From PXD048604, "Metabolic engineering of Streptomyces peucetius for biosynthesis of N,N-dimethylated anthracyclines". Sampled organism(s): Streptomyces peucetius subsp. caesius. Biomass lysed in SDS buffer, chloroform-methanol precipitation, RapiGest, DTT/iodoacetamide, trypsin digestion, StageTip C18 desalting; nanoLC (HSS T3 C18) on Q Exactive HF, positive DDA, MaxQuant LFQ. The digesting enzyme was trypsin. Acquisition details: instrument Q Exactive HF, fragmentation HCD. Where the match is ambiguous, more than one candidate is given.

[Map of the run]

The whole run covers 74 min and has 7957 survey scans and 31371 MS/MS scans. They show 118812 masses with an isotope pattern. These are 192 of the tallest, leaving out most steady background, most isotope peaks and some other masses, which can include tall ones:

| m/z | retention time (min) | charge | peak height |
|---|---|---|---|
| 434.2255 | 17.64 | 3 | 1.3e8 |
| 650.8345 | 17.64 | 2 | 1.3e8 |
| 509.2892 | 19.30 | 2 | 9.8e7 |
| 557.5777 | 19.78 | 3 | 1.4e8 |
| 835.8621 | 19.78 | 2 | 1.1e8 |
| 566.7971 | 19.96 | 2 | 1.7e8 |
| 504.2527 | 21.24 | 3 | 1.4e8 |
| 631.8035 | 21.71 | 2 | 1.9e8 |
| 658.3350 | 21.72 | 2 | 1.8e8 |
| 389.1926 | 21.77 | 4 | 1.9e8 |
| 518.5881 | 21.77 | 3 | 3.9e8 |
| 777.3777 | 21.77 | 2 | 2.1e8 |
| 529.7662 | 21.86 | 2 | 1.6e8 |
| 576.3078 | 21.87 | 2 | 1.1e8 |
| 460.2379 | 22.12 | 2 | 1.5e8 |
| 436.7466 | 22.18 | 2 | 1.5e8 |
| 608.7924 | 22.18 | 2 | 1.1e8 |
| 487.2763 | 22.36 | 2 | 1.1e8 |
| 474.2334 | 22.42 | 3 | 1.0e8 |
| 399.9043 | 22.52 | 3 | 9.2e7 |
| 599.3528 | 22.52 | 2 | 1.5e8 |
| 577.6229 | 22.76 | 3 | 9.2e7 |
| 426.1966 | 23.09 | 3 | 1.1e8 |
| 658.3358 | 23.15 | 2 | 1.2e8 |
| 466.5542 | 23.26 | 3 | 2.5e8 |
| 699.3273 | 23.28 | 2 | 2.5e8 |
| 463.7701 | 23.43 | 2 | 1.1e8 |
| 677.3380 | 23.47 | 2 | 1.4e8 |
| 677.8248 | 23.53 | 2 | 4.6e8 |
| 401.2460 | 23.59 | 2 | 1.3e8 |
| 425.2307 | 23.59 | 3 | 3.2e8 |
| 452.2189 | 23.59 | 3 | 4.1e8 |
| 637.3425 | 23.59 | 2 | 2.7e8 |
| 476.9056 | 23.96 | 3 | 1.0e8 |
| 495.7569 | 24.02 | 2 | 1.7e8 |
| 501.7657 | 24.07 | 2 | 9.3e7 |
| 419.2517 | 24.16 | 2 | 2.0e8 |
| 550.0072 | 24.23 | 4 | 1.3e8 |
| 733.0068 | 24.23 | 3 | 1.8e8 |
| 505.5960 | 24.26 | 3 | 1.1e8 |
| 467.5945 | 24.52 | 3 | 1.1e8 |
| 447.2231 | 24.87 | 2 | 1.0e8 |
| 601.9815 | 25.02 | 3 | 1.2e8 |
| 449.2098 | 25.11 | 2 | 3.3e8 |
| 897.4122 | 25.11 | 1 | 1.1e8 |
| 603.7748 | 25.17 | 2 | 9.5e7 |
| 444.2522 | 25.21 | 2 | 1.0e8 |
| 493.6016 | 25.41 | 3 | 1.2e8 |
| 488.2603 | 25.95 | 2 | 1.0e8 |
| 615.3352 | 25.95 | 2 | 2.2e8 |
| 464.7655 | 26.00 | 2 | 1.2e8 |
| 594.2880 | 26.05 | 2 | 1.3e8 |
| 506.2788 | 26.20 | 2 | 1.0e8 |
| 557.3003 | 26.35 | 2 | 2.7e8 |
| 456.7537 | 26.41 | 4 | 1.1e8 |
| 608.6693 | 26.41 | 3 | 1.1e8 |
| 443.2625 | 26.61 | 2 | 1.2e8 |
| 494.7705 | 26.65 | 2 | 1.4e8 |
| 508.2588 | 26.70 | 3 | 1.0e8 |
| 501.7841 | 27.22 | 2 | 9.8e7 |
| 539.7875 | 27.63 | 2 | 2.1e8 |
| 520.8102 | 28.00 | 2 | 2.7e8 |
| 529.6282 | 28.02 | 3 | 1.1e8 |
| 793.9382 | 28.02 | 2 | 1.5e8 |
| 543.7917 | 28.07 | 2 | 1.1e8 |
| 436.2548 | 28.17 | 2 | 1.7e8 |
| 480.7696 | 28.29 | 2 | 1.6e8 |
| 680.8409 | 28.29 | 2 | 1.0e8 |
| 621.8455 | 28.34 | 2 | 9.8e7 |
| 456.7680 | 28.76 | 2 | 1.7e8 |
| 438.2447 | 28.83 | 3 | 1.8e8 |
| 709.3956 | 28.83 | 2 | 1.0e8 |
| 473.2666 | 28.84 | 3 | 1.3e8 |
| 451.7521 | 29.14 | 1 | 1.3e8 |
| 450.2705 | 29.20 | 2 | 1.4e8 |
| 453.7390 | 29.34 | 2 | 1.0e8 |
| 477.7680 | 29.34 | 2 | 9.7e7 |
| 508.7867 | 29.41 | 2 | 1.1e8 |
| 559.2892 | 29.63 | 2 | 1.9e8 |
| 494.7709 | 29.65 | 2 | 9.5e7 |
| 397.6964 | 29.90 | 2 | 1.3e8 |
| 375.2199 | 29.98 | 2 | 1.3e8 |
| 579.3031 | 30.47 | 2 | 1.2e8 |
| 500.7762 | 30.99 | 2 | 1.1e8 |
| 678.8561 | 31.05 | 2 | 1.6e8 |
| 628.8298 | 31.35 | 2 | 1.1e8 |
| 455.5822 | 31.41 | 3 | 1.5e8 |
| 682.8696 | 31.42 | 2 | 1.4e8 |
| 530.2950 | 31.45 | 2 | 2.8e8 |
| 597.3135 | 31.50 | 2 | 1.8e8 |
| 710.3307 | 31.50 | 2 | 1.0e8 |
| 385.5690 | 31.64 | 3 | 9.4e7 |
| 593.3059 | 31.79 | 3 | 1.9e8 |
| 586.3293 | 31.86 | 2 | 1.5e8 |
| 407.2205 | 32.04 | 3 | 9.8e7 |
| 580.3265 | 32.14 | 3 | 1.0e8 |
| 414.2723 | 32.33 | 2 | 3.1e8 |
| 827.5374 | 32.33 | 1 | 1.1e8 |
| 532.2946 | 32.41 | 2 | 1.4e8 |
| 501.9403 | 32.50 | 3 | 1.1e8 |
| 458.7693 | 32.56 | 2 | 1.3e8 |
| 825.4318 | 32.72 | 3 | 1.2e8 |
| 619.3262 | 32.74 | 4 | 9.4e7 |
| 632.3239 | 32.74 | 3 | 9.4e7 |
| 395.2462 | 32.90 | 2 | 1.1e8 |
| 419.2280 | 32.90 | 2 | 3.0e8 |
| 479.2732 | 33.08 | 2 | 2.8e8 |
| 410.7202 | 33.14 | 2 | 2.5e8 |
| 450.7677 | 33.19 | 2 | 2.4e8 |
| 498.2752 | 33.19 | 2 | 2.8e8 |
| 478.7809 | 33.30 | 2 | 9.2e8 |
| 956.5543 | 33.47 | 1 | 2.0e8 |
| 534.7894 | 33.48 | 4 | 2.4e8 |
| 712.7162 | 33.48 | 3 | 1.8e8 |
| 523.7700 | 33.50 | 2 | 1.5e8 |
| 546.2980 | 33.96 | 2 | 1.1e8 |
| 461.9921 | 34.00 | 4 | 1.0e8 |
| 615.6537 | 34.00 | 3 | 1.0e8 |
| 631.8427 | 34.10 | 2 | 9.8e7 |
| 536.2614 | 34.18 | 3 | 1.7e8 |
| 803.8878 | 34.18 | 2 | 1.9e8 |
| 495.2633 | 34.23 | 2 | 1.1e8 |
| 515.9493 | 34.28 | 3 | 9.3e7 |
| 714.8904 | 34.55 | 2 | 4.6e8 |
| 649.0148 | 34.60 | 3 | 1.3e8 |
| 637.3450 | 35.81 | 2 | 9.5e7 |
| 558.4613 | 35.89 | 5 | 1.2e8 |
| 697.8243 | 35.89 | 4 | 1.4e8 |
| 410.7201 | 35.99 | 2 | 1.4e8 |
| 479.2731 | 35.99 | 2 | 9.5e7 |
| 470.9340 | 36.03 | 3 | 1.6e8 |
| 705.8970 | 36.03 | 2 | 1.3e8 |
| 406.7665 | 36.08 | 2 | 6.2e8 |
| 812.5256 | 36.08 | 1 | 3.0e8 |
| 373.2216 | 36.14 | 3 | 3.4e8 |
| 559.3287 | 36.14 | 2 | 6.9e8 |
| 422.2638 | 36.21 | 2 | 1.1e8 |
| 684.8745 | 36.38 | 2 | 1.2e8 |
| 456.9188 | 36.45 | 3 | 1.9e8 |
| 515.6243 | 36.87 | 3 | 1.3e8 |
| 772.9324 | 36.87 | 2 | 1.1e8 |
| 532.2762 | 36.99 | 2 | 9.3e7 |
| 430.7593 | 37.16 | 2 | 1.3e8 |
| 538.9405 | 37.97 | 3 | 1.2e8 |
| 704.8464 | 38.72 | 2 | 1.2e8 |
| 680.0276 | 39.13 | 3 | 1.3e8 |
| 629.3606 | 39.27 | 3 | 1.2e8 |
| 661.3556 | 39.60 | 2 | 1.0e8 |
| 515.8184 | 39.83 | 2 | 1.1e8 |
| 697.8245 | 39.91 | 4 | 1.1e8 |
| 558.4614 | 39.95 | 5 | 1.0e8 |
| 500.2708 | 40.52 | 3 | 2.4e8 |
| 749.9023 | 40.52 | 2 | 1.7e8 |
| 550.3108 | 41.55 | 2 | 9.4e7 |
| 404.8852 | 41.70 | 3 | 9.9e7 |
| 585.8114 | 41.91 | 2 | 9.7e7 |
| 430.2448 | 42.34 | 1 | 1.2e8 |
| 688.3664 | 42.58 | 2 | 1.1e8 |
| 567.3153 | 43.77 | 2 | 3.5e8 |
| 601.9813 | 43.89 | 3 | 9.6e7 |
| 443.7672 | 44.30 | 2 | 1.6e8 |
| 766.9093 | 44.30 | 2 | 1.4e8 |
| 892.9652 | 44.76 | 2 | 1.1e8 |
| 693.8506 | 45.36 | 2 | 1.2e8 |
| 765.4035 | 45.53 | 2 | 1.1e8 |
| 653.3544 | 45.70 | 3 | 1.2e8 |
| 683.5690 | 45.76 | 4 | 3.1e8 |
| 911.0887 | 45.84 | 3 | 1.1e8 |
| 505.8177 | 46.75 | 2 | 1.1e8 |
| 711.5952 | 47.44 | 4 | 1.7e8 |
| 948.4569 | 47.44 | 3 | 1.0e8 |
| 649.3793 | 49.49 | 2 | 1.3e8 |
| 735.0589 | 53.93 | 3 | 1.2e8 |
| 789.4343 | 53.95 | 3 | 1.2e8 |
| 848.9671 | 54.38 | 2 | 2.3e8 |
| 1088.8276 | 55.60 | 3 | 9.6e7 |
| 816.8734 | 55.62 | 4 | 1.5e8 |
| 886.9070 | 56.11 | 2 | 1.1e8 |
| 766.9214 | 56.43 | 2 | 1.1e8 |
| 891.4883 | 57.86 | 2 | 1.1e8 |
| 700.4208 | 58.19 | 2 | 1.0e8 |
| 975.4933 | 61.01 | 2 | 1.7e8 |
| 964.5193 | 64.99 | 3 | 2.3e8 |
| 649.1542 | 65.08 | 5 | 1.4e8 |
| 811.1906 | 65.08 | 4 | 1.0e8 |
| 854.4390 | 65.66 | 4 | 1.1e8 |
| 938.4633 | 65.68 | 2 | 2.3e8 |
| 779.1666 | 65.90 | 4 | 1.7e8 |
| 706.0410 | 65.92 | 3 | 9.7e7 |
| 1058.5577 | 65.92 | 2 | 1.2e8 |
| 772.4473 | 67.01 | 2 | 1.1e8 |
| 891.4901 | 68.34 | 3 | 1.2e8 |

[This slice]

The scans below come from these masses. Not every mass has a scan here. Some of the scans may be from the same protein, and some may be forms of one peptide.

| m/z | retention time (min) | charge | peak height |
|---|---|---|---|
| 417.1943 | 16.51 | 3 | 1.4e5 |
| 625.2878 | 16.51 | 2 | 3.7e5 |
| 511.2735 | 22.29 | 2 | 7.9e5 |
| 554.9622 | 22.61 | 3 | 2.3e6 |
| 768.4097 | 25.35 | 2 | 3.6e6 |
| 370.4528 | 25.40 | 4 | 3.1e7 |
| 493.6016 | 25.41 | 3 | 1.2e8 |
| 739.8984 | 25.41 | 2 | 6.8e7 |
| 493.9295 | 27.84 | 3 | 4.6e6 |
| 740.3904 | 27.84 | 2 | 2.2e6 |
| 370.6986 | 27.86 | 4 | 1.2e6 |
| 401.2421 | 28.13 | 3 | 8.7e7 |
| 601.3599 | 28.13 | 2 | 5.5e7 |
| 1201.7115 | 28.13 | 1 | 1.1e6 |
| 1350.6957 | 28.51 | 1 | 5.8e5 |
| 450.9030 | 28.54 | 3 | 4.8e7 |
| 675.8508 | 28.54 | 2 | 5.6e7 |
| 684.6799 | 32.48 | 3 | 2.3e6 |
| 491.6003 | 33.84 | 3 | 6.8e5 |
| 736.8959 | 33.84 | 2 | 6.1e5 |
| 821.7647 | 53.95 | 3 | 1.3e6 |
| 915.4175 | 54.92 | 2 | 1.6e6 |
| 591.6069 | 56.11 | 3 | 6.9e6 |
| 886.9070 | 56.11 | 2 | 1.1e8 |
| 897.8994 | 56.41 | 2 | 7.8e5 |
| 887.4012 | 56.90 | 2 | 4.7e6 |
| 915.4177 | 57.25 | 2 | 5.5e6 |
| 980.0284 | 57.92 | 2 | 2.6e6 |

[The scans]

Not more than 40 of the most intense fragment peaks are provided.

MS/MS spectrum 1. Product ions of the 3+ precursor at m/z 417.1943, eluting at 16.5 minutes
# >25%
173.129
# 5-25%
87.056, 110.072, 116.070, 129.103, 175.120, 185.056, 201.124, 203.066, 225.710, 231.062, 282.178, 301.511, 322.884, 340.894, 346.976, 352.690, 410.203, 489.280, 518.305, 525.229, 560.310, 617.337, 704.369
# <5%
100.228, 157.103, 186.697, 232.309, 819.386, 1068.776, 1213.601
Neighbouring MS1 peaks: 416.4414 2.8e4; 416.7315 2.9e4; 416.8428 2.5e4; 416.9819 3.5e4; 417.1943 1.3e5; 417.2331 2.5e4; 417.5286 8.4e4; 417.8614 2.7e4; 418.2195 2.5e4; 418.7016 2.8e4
Peak annotations:
mz,ion
173.129,a2
175.120,y1
185.056,internal-DS-H2O
201.124,b2
203.066,internal-DS
231.062,internal-DD
352.690,y7 2+
410.203,y8 2+
489.280,y4
525.229,y10 2+
560.310,y5
617.337,y6
704.369,y7
819.386,y8
Peptide matches:
1. SLDDDSGAAKDR | 99%

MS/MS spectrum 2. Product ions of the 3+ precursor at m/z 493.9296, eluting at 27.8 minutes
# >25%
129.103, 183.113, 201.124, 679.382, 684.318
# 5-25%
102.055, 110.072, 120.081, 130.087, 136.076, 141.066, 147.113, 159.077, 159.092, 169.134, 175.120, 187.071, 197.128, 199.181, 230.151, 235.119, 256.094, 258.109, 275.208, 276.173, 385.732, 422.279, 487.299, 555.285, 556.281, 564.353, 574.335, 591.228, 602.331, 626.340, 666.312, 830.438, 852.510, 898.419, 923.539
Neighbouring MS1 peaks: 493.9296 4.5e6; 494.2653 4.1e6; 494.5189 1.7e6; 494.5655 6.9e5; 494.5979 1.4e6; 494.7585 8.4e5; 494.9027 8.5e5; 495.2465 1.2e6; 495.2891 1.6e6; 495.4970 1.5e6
Peak annotations:
mz,ion
102.055,a1
120.081,imm(F)
129.103,y1-H2O
130.087,y1-NH3
147.113,y1
201.124,a2
258.109,internal-N(+0.98)AA
275.208,y2
422.279,y3
555.285,b5-H2O
564.353,y5
626.340,y11 2+
679.382,y6
684.318,b6-H2O
898.419,b8-H2O
Peptide matches:
1. EVTKDEVN(+0.98)AAFKK | 99%

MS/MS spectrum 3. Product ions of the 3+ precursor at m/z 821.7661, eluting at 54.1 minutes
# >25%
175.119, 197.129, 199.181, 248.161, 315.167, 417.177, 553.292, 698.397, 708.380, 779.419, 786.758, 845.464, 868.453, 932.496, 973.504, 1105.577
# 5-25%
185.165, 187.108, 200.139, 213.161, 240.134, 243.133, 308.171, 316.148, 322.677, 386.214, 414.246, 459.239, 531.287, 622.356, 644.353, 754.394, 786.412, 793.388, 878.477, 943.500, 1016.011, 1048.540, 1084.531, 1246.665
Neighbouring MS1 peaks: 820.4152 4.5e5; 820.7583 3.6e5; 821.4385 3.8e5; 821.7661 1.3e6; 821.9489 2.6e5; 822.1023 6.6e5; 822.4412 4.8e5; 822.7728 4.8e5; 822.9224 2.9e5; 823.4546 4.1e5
Peak annotations:
mz,ion
175.119,y1
386.214,y3
553.292,y11-H2O 2+
708.380,y6
754.394,y15 2+
779.419,y7
845.464,y17-H2O 2+
878.477,y8
1048.540,y10-H2O
1105.577,y11-H2O
Peptide matches:
1. SGAEQVLASLPSVTGSTVAPPQPNR | 90%

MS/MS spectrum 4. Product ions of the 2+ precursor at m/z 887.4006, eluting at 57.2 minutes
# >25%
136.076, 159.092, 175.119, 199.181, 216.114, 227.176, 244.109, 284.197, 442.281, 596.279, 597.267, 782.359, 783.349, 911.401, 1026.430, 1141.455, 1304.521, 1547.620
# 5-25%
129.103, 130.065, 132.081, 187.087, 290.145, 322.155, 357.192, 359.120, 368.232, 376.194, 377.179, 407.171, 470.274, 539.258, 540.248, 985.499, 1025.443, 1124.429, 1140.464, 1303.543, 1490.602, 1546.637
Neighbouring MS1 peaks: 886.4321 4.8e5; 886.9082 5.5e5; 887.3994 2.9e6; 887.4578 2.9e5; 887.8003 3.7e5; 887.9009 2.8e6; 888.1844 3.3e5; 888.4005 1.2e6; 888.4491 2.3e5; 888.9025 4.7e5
Peak annotations:
mz,ion
136.076,imm(Y)
159.092,imm(W)
175.119,y1
199.181,a2
216.114,internal-GW-CO
227.176,b2
244.109,internal-GW
284.197,b3
357.192,internal-LGW
376.194,y3
407.171,internal-GWY
442.281,a4
470.274,b4
539.258,y4
596.279,y5
782.359,y6
911.401,y7
1026.430,y8
1124.429,y9-NH3
1141.455,y9
1304.521,y10
1490.602,y11
1547.620,y12
Peptide matches:
1. ILGWYDN(+0.98)EWGYSNR | 99%

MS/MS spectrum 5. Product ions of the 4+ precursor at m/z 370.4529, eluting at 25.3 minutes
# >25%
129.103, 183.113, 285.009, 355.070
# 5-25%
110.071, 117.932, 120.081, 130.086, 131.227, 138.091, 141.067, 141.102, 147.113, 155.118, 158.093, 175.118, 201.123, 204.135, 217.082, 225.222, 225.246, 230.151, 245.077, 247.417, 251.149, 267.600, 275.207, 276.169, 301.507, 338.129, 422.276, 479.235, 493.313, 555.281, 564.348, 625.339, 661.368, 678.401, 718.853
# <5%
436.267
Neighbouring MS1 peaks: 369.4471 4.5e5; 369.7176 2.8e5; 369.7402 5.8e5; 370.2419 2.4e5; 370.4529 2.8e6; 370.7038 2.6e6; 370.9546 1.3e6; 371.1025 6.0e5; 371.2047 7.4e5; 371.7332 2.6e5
Compared with scan 2, this peptide measures about 0.98 Da lighter. Shared peaks include that scan's y1, y2, y3 and y5.
Peak annotations:
mz,ion
120.081,imm(F)
129.103,y1-H2O
130.086,y1-NH3
147.113,y1
201.123,a2
275.207,y2
422.276,y3
493.313,y4
555.281,b5-H2O
564.348,y5
661.368,y6-NH3
Peptide matches:
1. EVTKDEVNAAFKK | 99%

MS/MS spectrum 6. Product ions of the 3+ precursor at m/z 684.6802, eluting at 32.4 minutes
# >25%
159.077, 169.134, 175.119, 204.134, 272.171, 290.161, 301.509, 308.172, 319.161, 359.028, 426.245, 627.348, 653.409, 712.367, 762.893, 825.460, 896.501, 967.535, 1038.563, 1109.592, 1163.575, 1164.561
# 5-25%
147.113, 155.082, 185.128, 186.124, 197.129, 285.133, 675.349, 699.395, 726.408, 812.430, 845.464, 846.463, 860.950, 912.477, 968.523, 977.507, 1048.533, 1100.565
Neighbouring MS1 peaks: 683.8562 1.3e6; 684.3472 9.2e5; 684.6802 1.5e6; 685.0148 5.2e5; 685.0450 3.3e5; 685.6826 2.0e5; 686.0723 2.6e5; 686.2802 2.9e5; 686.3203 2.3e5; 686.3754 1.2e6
Peak annotations:
mz,ion
159.077,b2
175.119,y1
272.171,y2
426.245,y4
653.409,y6
712.367,y15 2+
762.893,y16 2+
812.430,y17 2+
825.460,y8
860.950,y18 2+
896.501,y9
967.535,y10
1038.563,y11
1109.592,y12
Peptide matches:
1. SADGPVTDAQAAAAGDKVPGPR at M+1 | 99%

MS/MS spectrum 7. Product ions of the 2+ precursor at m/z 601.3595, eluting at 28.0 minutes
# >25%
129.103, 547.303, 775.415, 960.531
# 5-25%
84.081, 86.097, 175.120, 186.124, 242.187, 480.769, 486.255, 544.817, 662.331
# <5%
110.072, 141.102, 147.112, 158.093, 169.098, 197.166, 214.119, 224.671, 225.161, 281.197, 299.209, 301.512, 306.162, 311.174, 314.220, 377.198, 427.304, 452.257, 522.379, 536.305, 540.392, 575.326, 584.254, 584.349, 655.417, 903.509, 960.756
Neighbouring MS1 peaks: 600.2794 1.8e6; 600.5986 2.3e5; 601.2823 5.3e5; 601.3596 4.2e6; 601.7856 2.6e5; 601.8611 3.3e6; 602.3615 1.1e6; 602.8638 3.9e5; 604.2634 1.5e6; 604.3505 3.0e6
Peak annotations:
mz,ion
84.081,imm(K-NH3)
86.097,imm(L/I)
158.093,y1-NH3
175.120,y1
186.124,internal-KG
225.161,b2-NH3
242.187,b2
281.197,b3-H2O
299.209,b3
306.162,y2
314.220,internal-KGK
377.198,y3
427.304,b4
452.257,y8 2+
480.769,y9 2+
522.379,b5-H2O
536.305,y10-NH3 2+
540.392,b5
544.817,y10 2+
547.303,y5
655.417,b6
662.331,y6
775.415,y7
903.509,y8
960.531,y9
Peptide matches:
1. LKGKLDGIAMR | 99%

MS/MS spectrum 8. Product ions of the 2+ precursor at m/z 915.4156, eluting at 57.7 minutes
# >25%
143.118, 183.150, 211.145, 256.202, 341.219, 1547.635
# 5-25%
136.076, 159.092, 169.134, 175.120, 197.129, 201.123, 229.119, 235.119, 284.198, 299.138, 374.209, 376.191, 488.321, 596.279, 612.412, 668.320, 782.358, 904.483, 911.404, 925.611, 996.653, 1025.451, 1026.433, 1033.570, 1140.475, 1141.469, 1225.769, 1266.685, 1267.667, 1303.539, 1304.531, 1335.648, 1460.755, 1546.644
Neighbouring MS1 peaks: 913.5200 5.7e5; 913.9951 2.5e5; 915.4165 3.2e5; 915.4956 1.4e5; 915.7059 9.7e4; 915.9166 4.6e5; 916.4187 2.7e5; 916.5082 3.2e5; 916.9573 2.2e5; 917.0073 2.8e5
Against scan 4, the neutral mass is about 56.03 Da heavier. Recurring here: scan 4's y1, y3, y5, y6 and y7. Moved by the same mass: that scan's y11 to 1546.644 (y12 here).
Peak annotations:
mz,ion
136.076,imm(Y)
143.118,a1
159.092,imm(W)
175.120,y1
256.202,a2
284.198,b2
341.219,b3
376.191,y3
596.279,y5
782.358,y6
911.404,y7
1025.451,y8
1140.475,y9
1303.539,y10
1304.531,y10 iso1
1546.644,y12
1547.635,y12 iso1
Peptide matches:
1. (+57.02)-ILGWYDNEWGYSNR | 70%
2. something unlisted | 30%

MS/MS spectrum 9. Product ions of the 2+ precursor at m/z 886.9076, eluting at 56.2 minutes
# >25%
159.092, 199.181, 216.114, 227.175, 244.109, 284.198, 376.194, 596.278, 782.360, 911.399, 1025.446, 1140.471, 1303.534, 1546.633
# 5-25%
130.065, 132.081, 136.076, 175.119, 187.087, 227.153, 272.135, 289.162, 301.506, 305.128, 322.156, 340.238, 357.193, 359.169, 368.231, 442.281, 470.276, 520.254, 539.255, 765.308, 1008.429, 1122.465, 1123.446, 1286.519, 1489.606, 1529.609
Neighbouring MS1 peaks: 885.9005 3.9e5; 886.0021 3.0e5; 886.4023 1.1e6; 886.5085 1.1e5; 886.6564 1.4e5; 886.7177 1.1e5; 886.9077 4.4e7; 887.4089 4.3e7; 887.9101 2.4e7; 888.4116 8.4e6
Compared with scan 4, the neutral mass is about 0.99 Da lighter. Shared peaks include scan 4's b3, b4, y1, y3, y4, y5, y6 and y7. Moved by the same mass: that scan's y8 to 1025.446, y9 to 1140.471, y10 to 1303.534, y11 to 1489.606, y12 to 1546.633.
Peak annotations:
mz,ion
136.076,imm(Y)
159.092,imm(W)
175.119,y1
199.181,a2
216.114,internal-GW-CO
227.175,b2
244.109,internal-GW
272.135,y2-NH3
284.198,b3
289.162,y2
357.193,internal-LGW
359.169,y3-NH3
376.194,y3
442.281,a4
470.276,b4
520.254,internal-LGWY
539.255,y4
596.278,y5
765.308,y12-NH3 2+
782.360,y6
911.399,y7
1025.446,y8
1122.465,y9-H2O
1123.446,y9-NH3
1140.471,y9
1286.519,y10-NH3
1303.534,y10
1489.606,y11
1529.609,y12-NH3
1546.633,y12
Peptide matches:
1. ILGWYDNEWGYSNR | 99%

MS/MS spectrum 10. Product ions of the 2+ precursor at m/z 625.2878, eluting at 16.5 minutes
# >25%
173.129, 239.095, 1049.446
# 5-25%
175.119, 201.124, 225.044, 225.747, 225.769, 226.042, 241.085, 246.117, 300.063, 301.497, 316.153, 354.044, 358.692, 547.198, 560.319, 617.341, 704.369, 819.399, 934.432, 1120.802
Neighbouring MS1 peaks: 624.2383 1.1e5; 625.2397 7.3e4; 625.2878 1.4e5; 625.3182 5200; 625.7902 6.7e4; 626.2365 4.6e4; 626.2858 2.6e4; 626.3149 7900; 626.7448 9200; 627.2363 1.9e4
Same neutral mass as scan 1, at another charge and at about the same time. Shared peaks include scan 1's b2, y1, y5, y6, y7 and y8.
Peak annotations:
mz,ion
173.129,a2
175.119,y1
201.124,b2
316.153,b3
560.319,y5
617.341,y6
704.369,y7
819.399,y8
934.432,y9
1049.446,y10
Peptide matches:
1. SLDDDSGAAKDR | 99%

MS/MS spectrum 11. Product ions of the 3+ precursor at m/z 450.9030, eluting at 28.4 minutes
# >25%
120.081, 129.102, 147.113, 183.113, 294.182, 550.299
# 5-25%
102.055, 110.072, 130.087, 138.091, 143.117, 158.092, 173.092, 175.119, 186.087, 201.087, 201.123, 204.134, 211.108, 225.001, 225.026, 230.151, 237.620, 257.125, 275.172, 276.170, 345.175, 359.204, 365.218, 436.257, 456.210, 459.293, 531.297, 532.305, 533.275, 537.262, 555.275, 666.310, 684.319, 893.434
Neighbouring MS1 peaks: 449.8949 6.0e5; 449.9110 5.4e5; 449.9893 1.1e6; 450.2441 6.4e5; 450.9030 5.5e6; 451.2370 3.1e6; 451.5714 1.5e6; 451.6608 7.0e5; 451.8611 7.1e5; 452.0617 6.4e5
Against scan 5, the neutral mass is about 128.10 Da lighter. The peaks in common include scan 5's y1. Shifted by that mass: scan 5's y3 to 294.182 (y2 here), y4 to 365.218 (y3 here), y5 to 436.257 (y4 here).
Peak annotations:
mz,ion
102.055,a1
120.081,imm(F)
129.102,y1-H2O
130.087,y1-NH3
147.113,y1
158.092,internal-NA-CO
183.113,y3 2+
186.087,internal-NA
201.123,a2
211.108,b2-H2O
230.151,internal-TK
257.125,internal-NAA
276.170,y2-H2O
294.182,y2
345.175,internal-TKD
365.218,y3
436.257,y4
533.275,y5-NH3
550.299,y5
555.275,b5-H2O
684.319,b6-H2O
893.434,y8
Peptide matches:
1. EVTKDEVNAAFK | 99%

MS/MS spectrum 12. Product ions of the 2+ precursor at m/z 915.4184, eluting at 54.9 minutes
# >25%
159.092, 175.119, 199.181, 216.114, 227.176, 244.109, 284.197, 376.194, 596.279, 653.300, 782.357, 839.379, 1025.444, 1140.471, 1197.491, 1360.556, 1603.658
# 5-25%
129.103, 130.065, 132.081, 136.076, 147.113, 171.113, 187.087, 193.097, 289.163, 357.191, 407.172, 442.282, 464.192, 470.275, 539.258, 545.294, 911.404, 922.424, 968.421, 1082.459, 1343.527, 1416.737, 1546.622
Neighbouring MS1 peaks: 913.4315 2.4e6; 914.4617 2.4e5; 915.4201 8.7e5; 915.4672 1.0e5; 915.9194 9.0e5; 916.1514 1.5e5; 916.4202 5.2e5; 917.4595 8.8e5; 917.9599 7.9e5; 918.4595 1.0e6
Relative to scan 9, the neutral mass is about 57.02 Da heavier. The peaks in common include scan 9's y1, y2, y3, y4, y5, y6, y7 and y8. Shifted by that mass: that scan's y9 to 1197.491, y10 to 1360.556, y11 to 1546.622, y12 to 1603.658.
Peak annotations:
mz,ion
136.076,imm(Y)
159.092,imm(W)
171.113,internal-LG
175.119,y1
199.181,a2
216.114,internal-GW-CO
227.176,b2
244.109,internal-GW
284.197,b3
289.163,y2
357.191,internal-LGW
376.194,y3
407.172,internal-GWY
442.282,a4
470.275,b4
539.258,y4
596.279,y5
782.357,y6
911.404,y7
1025.444,y8
1197.491,y9
1343.527,y10-NH3
1360.556,y10
1546.622,y11
1603.658,y12
Peptide matches:
1. ILGWYD(+57.02)NEWGYSNR | 65%
2. ILGWYDNE(+57.02)WGYSNR | 10%
3. something unlisted | 25%
The site of the modification is ambiguous.

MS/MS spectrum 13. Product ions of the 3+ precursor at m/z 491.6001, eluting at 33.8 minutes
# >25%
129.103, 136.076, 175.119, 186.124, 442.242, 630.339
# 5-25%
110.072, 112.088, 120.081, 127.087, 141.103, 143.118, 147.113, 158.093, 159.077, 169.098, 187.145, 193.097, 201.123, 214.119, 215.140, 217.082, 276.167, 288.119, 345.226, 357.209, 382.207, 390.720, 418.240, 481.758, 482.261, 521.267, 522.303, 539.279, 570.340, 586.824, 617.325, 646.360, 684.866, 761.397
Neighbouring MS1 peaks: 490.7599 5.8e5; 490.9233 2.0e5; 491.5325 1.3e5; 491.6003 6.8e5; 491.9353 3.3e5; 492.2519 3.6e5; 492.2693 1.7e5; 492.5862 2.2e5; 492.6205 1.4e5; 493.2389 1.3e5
Peak annotations:
mz,ion
112.088,imm(R-NH3)
158.093,y1-NH3
175.119,y1
186.124,a2
214.119,b2
288.119,internal-SEA
418.240,y4
442.242,internal-RVEG
522.303,y10 2+
586.824,y11 2+
630.339,y12 2+
646.360,y6
Peptide matches:
1. NVSEAVARVEGVSR | 90%

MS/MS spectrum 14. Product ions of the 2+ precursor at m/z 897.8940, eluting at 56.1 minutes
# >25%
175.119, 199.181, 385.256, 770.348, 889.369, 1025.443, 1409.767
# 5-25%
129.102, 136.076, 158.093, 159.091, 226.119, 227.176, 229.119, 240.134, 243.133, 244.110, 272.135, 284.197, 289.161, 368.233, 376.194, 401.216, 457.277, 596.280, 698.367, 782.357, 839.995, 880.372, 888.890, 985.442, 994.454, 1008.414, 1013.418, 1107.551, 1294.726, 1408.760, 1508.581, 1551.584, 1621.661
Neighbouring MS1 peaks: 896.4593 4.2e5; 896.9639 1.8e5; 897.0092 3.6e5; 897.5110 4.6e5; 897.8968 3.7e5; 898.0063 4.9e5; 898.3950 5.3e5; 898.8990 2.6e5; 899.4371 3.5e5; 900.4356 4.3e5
Compared with scan 9, this peptide measures about 21.97 Da heavier. Shared peaks include that scan's b2, b3, y1, y2, y3, y5, y6 and y8.
Peak annotations:
mz,ion
136.076,imm(Y)
158.093,y1-NH3
159.091,imm(W)
175.119,y1
199.181,a2
227.176,b2
244.110,internal-GW
272.135,y2-NH3
284.197,b3
289.161,y2
376.194,y3
596.280,y5
770.348,b6
782.357,y6
888.890,precursor-H2O 2+
1008.414,y8-NH3
1025.443,y8
1551.584,y12-NH3
Peptide matches:
1. ILGWYDNEWGYSNR plus a sodium ion in place of a proton (+21.982 Da), site not determined | 90%

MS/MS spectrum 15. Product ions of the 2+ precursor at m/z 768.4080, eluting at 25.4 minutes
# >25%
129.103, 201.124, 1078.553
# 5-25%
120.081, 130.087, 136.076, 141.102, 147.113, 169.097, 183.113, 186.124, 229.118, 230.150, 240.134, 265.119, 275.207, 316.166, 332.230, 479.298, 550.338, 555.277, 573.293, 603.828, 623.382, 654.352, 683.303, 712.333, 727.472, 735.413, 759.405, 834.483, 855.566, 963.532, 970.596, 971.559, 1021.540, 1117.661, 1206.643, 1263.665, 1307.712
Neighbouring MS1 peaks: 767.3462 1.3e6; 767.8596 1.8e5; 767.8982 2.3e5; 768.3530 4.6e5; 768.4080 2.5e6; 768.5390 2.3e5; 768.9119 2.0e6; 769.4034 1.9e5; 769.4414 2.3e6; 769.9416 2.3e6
Against scan 5, this peptide measures about 57.02 Da heavier. The peaks in common include that scan's y1. Shifted by that mass: that scan's y2 to 332.230, y3 to 479.298, y4 to 550.338.
Peak annotations:
mz,ion
120.081,imm(F)
129.103,y1-H2O
130.087,y1-NH3
147.113,y1
201.124,a2
229.118,b2
230.150,internal-TK
332.230,y2
479.298,y3
550.338,y4
555.277,b5-H2O
573.293,b5
603.828,y10 2+
654.352,y11 2+
735.413,y6
759.405,precursor-H2O 2+
834.483,y7
963.532,y8
1078.553,y9
1206.643,y10
1307.712,y11
Peptide matches:
1. EVTKDEVNAAFK(+57.02)K | 75%
2. something unlisted | 25%

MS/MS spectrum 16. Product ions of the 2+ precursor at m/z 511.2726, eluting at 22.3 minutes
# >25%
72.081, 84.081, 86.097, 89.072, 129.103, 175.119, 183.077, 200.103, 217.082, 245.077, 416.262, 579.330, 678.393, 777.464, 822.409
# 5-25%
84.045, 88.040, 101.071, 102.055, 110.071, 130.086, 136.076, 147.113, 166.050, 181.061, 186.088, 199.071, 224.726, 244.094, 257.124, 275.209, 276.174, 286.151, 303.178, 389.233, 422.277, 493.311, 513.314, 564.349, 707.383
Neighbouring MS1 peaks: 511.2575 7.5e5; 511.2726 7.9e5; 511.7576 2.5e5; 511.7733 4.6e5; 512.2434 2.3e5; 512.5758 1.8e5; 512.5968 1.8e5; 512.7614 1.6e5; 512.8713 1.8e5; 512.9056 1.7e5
Against scan 5, the neutral mass is about 457.25 Da lighter. Recurring here: that scan's y1, y2, y3, y4 and y5.
Peak annotations:
mz,ion
72.081,imm(V)
84.045,imm(E-H2O)
84.081,imm(K-NH3)
88.040,a1
102.055,imm(E)
129.103,y1-H2O
130.086,y1-NH3
147.113,y1
217.082,a2
245.077,b2
257.124,internal-NAA
275.209,y2
389.233,y7 2+
422.277,y3
493.311,y4
564.349,y5
678.393,y6
777.464,y7
Peptide matches:
1. DEVNAAFKK | 99%
Apparently also in the isolation window: AQDQYLQR (2+), giving y1 175.119, b2 200.103, y2 303.178, y3 416.262, y4 579.330, y5 707.383, y6 822.409

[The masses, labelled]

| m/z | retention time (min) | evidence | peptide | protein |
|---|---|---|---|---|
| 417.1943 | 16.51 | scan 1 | SLDDDSGAAKDR | - |
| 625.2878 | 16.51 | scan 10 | SLDDDSGAAKDR | - |
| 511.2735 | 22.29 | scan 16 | DEVNAAFKK | gap |
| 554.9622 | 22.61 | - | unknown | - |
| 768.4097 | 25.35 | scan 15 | EVTKDEVNAAFK(+57.02)K (uncertain) | gap, if the peptide is right |
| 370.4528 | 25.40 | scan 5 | EVTKDEVNAAFKK | gap |
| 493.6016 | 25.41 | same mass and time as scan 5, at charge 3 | EVTKDEVNAAFKK | gap |
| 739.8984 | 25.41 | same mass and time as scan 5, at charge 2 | EVTKDEVNAAFKK | gap |
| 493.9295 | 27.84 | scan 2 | EVTKDEVN(+0.98)AAFKK | gap |
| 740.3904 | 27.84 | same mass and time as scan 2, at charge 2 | EVTKDEVN(+0.98)AAFKK | gap |
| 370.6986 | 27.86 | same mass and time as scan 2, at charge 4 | EVTKDEVN(+0.98)AAFKK | gap |
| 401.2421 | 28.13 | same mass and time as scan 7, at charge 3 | LKGKLDGIAMR | gap |
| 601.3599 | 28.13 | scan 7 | LKGKLDGIAMR | gap |
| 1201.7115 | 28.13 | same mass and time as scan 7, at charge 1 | LKGKLDGIAMR | gap |
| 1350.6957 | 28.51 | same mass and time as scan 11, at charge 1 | EVTKDEVNAAFK | gap |
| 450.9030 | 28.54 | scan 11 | EVTKDEVNAAFK | gap |
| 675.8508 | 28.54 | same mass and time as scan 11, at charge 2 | EVTKDEVNAAFK | gap |
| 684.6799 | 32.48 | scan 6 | SADGPVTDAQAAAAGDKVPGPR at M+1 | - |
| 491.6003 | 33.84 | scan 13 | NVSEAVARVEGVSR | - |
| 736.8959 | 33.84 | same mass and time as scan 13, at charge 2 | NVSEAVARVEGVSR | - |
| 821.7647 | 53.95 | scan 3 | SGAEQVLASLPSVTGSTVAPPQPNR | - |
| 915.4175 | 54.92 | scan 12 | ILGWYD(+57.02)NEWGYSNR (uncertain) | gap, if the peptide is right |
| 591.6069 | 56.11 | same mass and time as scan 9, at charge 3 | ILGWYDNEWGYSNR | gap |
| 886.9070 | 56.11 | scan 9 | ILGWYDNEWGYSNR | gap |
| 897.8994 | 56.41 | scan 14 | ILGWYDNEWGYSNR + a sodium ion in place of a proton (+21.982 Da) (site open) | gap |
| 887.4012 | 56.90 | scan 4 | ILGWYDN(+0.98)EWGYSNR | gap |
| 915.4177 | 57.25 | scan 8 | (+57.02)-ILGWYDNEWGYSNR (uncertain) | gap, if the peptide is right |
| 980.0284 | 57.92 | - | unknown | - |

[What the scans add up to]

- Scans 2, 4, 5, 7, 9, 11, 14 and 16: 5 peptides of Type I glyceraldehyde-3-phosphate dehydrogenase (gap, A0ABY6I3E6). These scans cover residues 224-234, 252-264 and 311-324 of its 336 residues. Scans 8, 12 and 15 may belong here too.